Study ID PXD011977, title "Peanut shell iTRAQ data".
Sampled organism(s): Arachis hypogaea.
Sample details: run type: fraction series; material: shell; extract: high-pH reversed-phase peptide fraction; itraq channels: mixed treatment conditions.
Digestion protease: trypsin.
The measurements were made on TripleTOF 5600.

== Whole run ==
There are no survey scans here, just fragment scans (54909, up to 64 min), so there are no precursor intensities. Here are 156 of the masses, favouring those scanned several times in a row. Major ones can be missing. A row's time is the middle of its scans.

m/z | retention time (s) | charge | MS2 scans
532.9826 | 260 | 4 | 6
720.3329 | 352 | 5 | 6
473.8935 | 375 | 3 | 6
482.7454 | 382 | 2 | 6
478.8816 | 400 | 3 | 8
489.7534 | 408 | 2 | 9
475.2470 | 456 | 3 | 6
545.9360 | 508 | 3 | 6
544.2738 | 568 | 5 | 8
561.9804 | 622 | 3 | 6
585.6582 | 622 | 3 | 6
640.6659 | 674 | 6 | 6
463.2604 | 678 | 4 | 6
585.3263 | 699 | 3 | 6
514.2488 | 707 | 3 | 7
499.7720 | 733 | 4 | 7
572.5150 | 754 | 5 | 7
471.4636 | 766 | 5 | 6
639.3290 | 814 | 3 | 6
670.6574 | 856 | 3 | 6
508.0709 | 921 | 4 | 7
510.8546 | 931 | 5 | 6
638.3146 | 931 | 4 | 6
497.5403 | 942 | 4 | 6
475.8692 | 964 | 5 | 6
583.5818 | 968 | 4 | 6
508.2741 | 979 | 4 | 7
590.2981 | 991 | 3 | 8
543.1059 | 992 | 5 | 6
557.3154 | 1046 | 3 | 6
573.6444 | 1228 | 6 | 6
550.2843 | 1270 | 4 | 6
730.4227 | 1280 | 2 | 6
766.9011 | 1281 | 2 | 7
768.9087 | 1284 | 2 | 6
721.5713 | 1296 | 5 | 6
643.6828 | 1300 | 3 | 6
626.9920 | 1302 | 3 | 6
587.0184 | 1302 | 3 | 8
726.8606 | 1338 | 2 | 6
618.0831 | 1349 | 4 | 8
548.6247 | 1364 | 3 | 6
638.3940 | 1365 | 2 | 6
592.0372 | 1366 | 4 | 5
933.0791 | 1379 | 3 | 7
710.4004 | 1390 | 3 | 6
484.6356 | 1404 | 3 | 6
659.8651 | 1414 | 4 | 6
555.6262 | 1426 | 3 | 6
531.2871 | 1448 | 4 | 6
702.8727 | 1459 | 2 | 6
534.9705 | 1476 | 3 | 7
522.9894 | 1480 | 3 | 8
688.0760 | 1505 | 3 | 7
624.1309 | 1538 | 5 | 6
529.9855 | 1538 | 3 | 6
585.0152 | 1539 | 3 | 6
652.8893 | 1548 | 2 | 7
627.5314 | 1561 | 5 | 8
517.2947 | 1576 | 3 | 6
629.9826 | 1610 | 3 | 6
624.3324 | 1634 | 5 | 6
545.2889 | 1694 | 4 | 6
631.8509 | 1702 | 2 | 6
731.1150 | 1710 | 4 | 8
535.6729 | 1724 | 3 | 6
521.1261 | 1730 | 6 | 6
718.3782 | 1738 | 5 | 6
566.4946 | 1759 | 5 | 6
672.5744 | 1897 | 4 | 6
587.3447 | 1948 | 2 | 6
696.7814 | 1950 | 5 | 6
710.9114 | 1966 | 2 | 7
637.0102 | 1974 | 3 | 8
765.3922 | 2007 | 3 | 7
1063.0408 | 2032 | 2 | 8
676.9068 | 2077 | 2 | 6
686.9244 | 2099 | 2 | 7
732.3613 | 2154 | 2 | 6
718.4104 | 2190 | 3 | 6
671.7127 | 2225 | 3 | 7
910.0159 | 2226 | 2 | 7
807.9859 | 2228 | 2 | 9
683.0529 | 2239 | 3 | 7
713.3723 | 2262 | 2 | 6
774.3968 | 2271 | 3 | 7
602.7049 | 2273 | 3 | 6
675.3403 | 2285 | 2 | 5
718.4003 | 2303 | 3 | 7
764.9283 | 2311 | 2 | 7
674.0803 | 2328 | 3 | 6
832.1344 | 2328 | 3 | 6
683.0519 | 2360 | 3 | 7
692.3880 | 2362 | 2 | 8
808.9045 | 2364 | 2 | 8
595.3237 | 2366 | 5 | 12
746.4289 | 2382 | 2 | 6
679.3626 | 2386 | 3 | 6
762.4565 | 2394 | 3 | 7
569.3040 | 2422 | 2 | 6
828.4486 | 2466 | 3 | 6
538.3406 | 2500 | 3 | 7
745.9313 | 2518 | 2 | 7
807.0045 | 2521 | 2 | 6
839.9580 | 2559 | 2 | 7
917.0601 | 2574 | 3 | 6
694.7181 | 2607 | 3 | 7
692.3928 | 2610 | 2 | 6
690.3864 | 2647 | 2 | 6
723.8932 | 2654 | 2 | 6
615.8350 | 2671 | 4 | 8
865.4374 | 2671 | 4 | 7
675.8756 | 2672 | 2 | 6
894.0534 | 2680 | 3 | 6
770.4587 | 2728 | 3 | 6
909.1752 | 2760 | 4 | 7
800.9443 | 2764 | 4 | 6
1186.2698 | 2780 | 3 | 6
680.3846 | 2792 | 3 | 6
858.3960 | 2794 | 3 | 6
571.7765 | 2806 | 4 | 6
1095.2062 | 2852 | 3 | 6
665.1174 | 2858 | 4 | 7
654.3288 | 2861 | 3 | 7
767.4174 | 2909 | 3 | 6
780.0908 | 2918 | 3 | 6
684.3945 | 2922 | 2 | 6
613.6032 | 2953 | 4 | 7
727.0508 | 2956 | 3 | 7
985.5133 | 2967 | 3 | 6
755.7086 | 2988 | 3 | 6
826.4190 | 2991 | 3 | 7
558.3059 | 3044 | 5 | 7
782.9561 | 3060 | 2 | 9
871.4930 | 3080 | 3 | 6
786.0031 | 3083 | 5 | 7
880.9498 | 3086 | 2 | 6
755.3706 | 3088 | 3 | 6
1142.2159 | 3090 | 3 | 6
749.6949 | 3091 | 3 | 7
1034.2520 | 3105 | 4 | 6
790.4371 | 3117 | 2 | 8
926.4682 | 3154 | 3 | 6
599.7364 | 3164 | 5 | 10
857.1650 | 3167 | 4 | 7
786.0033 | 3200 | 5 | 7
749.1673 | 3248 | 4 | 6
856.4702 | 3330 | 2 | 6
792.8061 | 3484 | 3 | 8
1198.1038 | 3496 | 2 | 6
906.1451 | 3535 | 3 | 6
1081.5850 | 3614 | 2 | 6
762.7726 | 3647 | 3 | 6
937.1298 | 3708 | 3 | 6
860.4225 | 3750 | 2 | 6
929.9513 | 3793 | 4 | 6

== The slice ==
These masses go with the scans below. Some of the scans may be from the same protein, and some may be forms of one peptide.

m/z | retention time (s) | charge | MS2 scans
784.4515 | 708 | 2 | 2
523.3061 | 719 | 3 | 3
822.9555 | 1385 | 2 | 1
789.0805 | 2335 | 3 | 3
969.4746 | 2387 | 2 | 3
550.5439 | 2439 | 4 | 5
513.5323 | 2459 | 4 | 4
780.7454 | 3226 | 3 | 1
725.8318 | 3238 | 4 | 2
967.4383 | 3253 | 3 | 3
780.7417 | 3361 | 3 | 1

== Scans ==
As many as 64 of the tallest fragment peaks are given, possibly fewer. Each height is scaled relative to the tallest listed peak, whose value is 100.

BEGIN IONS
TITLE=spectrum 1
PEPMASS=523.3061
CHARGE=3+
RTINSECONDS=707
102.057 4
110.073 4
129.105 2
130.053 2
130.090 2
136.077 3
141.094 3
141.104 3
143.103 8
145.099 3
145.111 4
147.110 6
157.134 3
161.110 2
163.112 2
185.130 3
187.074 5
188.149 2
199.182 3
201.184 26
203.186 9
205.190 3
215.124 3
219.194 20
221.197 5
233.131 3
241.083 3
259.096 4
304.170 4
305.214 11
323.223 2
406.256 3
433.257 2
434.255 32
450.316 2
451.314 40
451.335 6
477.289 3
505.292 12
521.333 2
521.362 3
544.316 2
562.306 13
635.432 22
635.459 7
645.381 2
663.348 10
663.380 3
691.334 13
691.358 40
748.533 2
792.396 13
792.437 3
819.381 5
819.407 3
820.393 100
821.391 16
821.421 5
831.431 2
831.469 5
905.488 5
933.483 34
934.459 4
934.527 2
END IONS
Matched peaks: internal IA-28 157.134; internal IA 185.130; tag ion 305.214; a1 406.256; b1 434.255; y1 451.314; a2 477.289; b2 505.292; b3 562.306; y3 635.432; b4 691.358; y4 748.533; b5 820.393; b5 M+1 821.391; a6 905.488; b6 933.483
Ranking: {"(+304.21)-EAGEEIIAK(+304.21)": 0.99}
From: Alpha-1,4 glucan phosphorylase (Ahy_B10g105641, A0A444X8G9)

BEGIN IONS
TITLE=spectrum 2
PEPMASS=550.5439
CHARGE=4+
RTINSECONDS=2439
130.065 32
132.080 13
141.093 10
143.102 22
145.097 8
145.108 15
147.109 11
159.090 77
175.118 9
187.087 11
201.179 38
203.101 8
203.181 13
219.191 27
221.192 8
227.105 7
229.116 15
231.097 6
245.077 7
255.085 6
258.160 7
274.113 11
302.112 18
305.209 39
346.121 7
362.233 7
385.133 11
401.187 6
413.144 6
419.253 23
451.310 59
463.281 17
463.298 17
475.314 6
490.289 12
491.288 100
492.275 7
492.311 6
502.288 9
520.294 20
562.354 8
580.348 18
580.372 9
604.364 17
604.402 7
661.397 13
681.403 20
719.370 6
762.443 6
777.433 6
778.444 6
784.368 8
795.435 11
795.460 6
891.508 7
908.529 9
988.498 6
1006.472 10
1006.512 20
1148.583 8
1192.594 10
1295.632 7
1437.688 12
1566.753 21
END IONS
Matched peaks: imm W 159.090; internal TE-28 203.101; internal TE 231.097; internal ED 245.077; internal DW 302.112; tag ion 305.209; internal TED 346.121; y1 451.310; a1 463.298; b1 491.288; y2-18 562.354; y2 580.372; b2 604.364; b3 661.397; y3 681.403; y9^2 719.370; b4 762.443; y4-18 777.433; y4 795.460; y5-17 891.508; y5 908.529; b6-18 988.498; b6 1006.512; b7 1192.594
Ranking: {"(+304.21)-WIGTEDWVLNTEK(+304.21)": 0.99}
From: Alpha-1,4 glucan phosphorylase (Ahy_B10g105641, A0A444X8G9)

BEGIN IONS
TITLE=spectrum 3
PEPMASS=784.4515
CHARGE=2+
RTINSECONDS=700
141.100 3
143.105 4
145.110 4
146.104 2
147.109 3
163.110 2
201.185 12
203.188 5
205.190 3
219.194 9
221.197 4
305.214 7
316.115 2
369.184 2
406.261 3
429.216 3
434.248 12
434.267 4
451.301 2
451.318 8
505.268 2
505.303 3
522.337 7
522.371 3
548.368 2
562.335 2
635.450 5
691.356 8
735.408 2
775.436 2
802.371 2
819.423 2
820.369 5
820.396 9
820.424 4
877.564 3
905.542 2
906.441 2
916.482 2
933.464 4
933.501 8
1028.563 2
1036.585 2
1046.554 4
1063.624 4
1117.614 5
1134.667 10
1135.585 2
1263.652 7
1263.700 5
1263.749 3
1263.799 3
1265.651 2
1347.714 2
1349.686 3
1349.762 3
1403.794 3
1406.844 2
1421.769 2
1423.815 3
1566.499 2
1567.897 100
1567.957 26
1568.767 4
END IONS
The same neutral mass as scan 1, in a different charge state and at about the same time. Shared peaks include that scan's b1, b4, b5, b6 and y1.
Matched peaks: tag ion 305.214; internal GEE 316.115; a1 406.261; b1 434.248; y1 451.318; y3 635.450; b4 691.356; b5 820.396; y5 877.564; b6 933.501; b7-18 1028.563; b7 1046.554; y7 1063.624; b8 1117.614; y8 1134.667
Ranking: {"(+304.21)-EAGEEIIAK(+304.21)": 0.99}
From: Alpha-1,4 glucan phosphorylase (Ahy_B10g105641, A0A444X8G9)

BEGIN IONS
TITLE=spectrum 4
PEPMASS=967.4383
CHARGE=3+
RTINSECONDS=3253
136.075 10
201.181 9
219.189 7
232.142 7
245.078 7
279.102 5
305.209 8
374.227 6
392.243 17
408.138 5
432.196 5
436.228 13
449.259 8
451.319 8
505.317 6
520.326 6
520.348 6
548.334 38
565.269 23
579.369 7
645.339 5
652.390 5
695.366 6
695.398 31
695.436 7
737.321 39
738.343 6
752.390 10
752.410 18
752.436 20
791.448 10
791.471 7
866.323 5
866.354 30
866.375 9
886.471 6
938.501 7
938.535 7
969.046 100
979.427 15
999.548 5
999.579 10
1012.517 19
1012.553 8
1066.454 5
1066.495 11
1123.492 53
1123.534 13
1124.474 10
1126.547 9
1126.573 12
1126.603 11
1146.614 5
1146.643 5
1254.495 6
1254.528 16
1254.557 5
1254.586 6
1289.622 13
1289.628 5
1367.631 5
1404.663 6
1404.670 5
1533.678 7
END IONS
Matched peaks: imm Y 136.075; y2 232.142; internal DE 245.078; tag ion 305.209; b1 392.243; internal YDE 408.138; y4 436.228; b2 449.259; a3 520.348; b3 548.334; y5 565.269; b4 695.398; y7 737.321; b5 752.436; y8 866.354; b7 1012.553; y19-17^2 1066.454; y10 1066.495; y11 1123.492; b8 1126.573; y12 1254.528; b9 1289.628; y13 1367.631; b10 1404.670
Ranking: {"(+304.21)-SGVFGPYNYDELMGSLEGN(+0.98)EGFGR": 0.98}
From: Alpha-1,4 glucan phosphorylase (Ahy_B10g105641, A0A444X8G9)

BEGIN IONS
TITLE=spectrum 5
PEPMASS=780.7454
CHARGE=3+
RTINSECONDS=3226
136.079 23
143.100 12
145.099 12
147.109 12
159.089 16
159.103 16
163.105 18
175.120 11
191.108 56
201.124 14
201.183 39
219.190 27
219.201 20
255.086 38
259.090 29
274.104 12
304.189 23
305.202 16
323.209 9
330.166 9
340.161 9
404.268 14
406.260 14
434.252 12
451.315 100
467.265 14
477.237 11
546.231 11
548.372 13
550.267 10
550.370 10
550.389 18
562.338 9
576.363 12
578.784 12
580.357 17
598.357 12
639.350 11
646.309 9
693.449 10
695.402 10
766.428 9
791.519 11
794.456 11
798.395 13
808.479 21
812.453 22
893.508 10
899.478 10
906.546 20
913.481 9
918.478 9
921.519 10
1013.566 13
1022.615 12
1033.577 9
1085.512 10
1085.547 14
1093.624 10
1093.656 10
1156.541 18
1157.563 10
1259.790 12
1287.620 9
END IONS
Matched peaks: internal SAD 274.104; b1 406.260; y1 451.315; y2 550.389; a3 598.357; y4 791.519; b5 812.453; b6 899.478; y5 906.546; b8 1085.547; b10 1287.620
Ranking: {"(+304.21)-TGYSVSADAMFDIQVK(+304.21)": 0.99}
From: Alpha-1,4 glucan phosphorylase (Ahy_B10g105641, A0A444X8G9)

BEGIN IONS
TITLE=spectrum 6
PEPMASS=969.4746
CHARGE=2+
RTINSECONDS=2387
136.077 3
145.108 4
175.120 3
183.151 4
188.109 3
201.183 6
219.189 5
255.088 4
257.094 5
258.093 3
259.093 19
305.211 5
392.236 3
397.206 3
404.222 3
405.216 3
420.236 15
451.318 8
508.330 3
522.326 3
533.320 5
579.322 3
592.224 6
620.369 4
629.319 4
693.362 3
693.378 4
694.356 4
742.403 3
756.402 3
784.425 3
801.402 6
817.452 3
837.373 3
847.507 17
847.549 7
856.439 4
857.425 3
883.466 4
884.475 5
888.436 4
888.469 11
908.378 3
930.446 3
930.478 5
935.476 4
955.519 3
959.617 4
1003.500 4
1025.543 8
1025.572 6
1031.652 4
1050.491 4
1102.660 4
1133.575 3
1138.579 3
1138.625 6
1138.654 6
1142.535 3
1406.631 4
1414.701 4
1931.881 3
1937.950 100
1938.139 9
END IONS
Matched peaks: y1 175.120; tag ion 305.211; y3 404.222; b1 420.236; b2 533.320; y7 888.469; b5 935.476; y8 1003.500; b6 1050.491; prec 1937.950
Ranking: {"(+304.21)-DLSWEDAWNITQR": 0.90}
From: Alpha-1,4 glucan phosphorylase (Ahy_B10g105641, A0A444X8G9)

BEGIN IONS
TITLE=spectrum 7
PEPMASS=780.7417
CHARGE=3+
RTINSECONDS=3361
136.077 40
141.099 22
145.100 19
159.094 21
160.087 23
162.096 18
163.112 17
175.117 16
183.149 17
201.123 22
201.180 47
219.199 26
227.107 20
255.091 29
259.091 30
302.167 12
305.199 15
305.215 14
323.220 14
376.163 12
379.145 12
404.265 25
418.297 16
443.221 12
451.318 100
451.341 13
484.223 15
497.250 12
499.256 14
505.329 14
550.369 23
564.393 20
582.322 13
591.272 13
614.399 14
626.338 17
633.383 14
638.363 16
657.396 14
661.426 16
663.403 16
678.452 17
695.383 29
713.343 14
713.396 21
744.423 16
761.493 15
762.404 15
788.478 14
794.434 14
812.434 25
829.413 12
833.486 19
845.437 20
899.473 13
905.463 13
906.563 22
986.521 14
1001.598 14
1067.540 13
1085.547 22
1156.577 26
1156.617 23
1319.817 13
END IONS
Same precursor as scan 5, but 2 min later. Shared peaks include scan 5's b5, b6, b8, y1 and y5.
Matched peaks: imm Y 136.077; y1 451.318; b3 626.338; y3-17 661.426; y3 678.452; b5-18 794.434; b5 812.434; b6 899.473; y5 906.563; b8-18 1067.540; b8 1085.547; b9 1156.577
Ranking: {"(+304.21)-TGYSVSADAMFDIQVK(+304.21)": 0.99}
From: Alpha-1,4 glucan phosphorylase (Ahy_B10g105641, A0A444X8G9)

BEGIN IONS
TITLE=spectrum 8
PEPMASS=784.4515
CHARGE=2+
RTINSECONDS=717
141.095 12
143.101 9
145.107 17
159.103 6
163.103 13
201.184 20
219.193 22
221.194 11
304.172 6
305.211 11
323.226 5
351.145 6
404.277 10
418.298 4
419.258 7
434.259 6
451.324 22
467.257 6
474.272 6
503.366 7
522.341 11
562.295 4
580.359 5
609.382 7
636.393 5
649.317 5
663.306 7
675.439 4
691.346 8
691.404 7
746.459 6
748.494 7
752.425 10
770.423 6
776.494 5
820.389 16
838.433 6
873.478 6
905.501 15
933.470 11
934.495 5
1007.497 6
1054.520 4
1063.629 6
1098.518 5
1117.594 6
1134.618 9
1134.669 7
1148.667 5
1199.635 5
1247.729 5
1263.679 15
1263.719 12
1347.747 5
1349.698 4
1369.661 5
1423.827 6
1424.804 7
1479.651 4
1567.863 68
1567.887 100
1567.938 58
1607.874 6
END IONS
The same precursor as scan 3 and at about the same time. Recurring here: scan 3's b1, b4, b5, b8, y1, y7 and y8.
Matched peaks: tag ion 305.211; b1 434.259; y1 451.324; b4 691.346; b5 820.389; b6 933.470; y7 1063.629; b8 1117.594; y8 1134.669
Ranking: {"(+304.21)-EAGEEIIAK(+304.21)": 0.90}
From: Alpha-1,4 glucan phosphorylase (Ahy_B10g105641, A0A444X8G9)

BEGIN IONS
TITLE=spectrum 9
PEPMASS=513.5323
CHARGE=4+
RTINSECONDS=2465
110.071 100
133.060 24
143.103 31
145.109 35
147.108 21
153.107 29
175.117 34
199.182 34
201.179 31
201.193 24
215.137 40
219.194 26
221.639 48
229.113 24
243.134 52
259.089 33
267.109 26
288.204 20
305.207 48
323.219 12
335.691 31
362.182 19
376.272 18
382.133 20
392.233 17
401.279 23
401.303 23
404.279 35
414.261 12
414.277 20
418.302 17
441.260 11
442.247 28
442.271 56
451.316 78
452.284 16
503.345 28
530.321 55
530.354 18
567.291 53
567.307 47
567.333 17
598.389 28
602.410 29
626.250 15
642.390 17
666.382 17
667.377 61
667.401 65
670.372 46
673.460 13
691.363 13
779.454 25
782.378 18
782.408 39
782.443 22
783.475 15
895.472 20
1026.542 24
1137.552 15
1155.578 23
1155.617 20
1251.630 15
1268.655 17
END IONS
Matched peaks: imm H 110.071; y1 175.117; b1^2 221.639; y2 288.204; tag ion 305.207; b3^2 335.691; internal DHE 382.133; b4^2 392.233; y3 401.279; a1 414.277; b1 442.271; y4 530.321; a3 642.390; y5 667.377; b3 670.372; y11^2 691.363; y6 782.408; b4 783.475; y8 1026.542; y9-18 1137.552; y9 1155.578; y10-17 1251.630; y10 1268.655
Ranking: {"(+304.21)-HVEIIEMIDHELIR": 0.99}
From: Alpha-1,4 glucan phosphorylase (Ahy_B10g105641, A0A444X8G9)

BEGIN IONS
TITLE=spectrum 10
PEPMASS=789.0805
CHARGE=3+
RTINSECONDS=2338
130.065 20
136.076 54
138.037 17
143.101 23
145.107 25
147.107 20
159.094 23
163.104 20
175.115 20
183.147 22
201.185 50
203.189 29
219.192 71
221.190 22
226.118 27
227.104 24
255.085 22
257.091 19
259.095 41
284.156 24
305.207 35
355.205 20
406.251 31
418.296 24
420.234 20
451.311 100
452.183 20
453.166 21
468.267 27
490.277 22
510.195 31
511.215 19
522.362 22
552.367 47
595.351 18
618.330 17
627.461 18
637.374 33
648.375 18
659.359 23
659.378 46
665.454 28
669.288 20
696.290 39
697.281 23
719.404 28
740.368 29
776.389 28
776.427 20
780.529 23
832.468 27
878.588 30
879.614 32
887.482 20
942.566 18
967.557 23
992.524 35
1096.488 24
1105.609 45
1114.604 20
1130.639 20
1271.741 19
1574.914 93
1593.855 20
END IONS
Matched peaks: imm Y 136.076; b1 418.296; y1 451.311; y9^2 618.330; y3 637.374; b5 967.557; b6 1130.639
Ranking: {"(+304.21)-IC(+57.02)YILYPGDESIEGK(+304.21)": 0.90}
From: Alpha-1,4 glucan phosphorylase (Ahy_B10g105641, A0A444X8G9)

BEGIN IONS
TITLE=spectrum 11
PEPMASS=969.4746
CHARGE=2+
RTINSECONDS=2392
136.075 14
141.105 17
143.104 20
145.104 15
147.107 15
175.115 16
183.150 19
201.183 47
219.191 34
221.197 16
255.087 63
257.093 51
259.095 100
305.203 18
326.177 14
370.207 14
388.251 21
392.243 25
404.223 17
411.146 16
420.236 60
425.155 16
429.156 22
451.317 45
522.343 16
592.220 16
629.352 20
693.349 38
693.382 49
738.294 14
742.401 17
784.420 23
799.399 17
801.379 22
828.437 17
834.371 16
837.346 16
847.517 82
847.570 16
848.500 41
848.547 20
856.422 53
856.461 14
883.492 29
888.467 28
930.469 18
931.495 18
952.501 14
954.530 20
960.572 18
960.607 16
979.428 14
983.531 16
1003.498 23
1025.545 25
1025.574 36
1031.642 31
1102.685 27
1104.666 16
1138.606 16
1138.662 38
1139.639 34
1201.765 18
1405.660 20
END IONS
The same precursor as scan 6 and at about the same time. Shared peaks include that scan's b1, y3, y7 and y8.
Matched peaks: a1 392.243; y3 404.223; b1 420.236; y7 888.467; y8 1003.498; y11 1405.660
Ranking: {"(+304.21)-DLSWEDAWNITQR": 0.90}
From: Alpha-1,4 glucan phosphorylase (Ahy_B10g105641, A0A444X8G9)

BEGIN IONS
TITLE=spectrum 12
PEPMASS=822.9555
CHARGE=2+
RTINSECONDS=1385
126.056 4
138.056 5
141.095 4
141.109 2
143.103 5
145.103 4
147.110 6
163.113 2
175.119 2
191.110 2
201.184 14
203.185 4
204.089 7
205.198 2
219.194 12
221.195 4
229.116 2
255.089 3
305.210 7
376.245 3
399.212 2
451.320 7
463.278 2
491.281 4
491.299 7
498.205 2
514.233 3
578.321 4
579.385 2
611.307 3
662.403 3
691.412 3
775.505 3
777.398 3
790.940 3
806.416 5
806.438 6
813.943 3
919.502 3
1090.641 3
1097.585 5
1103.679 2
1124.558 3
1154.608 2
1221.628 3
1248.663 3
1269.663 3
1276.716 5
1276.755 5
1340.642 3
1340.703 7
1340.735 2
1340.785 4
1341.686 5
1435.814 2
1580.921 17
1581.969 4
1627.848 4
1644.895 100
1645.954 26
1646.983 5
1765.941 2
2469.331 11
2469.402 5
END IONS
Matched peaks: y1 451.320; b1 491.299; b2 578.321; y2 579.385; b3 691.412; y4-64 775.505; b4 806.438; b5 919.502; y7-64 1090.641
Ranking: {"(+304.21)-WSLDLM(+15.99)QK(+304.21)": 0.90}
From: Alpha-1,4 glucan phosphorylase (Ahy_B10g105641, A0A444X8G9)

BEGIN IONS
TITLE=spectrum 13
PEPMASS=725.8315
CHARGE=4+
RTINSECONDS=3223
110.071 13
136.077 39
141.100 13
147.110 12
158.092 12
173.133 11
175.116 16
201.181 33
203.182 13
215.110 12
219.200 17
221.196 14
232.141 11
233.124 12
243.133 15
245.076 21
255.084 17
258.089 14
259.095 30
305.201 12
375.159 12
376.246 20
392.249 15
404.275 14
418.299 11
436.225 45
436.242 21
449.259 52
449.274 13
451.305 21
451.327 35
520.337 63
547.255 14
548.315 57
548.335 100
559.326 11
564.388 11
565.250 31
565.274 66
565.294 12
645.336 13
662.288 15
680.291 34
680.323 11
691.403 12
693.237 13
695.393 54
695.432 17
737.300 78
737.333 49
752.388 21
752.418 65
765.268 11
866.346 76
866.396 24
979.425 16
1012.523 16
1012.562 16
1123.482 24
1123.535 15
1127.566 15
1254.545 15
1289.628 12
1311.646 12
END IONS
The same neutral mass as scan 4, in a different charge state. Recurring here: scan 4's b9, y2, y4, y5, y7, y8, y11 and y12.
Matched peaks: imm Y 136.077; y1-17 158.092; y1 175.116; y2-17 215.110; y2 232.141; internal EL 243.133; internal PYN 375.159; b1 392.249; y4 436.225; b2 449.259; a3 520.337; y5-18 547.255; b3 548.335; y5 565.274; y6-18 662.288; y6 680.291; b4 695.393; y7 737.333; b5 752.418; y8 866.346; y9 979.425; b7 1012.523; y11 1123.482; y12 1254.545; b9 1289.628
Ranking: {"(+304.21)-SGVFGPYNYDELMGSLEGN(+0.98)EGFGR": 0.99}
From: Alpha-1,4 glucan phosphorylase (Ahy_B10g105641, A0A444X8G9)

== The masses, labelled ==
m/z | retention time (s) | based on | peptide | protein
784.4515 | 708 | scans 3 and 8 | (+304.21)-EAGEEIIAK(+304.21) | Alpha-1,4 glucan phosphorylase (A0A444X8G9)
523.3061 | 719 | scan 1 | (+304.21)-EAGEEIIAK(+304.21) | Alpha-1,4 glucan phosphorylase (A0A444X8G9)
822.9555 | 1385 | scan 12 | (+304.21)-WSLDLM(+15.99)QK(+304.21) | Alpha-1,4 glucan phosphorylase (A0A444X8G9)
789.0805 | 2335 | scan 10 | (+304.21)-IC(+57.02)YILYPGDESIEGK(+304.21) | Alpha-1,4 glucan phosphorylase (A0A444X8G9)
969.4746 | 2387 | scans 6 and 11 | (+304.21)-DLSWEDAWNITQR | Alpha-1,4 glucan phosphorylase (A0A444X8G9)
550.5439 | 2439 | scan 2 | (+304.21)-WIGTEDWVLNTEK(+304.21) | Alpha-1,4 glucan phosphorylase (A0A444X8G9)
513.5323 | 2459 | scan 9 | (+304.21)-HVEIIEMIDHELIR | Alpha-1,4 glucan phosphorylase (A0A444X8G9)
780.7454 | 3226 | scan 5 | (+304.21)-TGYSVSADAMFDIQVK(+304.21) | Alpha-1,4 glucan phosphorylase (A0A444X8G9)
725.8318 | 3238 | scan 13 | (+304.21)-SGVFGPYNYDELMGSLEGN(+0.98)EGFGR | Alpha-1,4 glucan phosphorylase (A0A444X8G9)
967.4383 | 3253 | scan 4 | (+304.21)-SGVFGPYNYDELMGSLEGN(+0.98)EGFGR | Alpha-1,4 glucan phosphorylase (A0A444X8G9)
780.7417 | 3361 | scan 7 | (+304.21)-TGYSVSADAMFDIQVK(+304.21) | Alpha-1,4 glucan phosphorylase (A0A444X8G9)

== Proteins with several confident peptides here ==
- Scans 1, 2, 3, 4, 5, 6, 7, 8, 9, 10, 11, 12 and 13: 8 peptides of Alpha-1,4 glucan phosphorylase (Ahy_B10g105641, A0A444X8G9). These scans cover residues 355-369, 433-445, 462-469, 474-487, 554-562, 647-659, 695-710 and 891-914 of its 980 residues.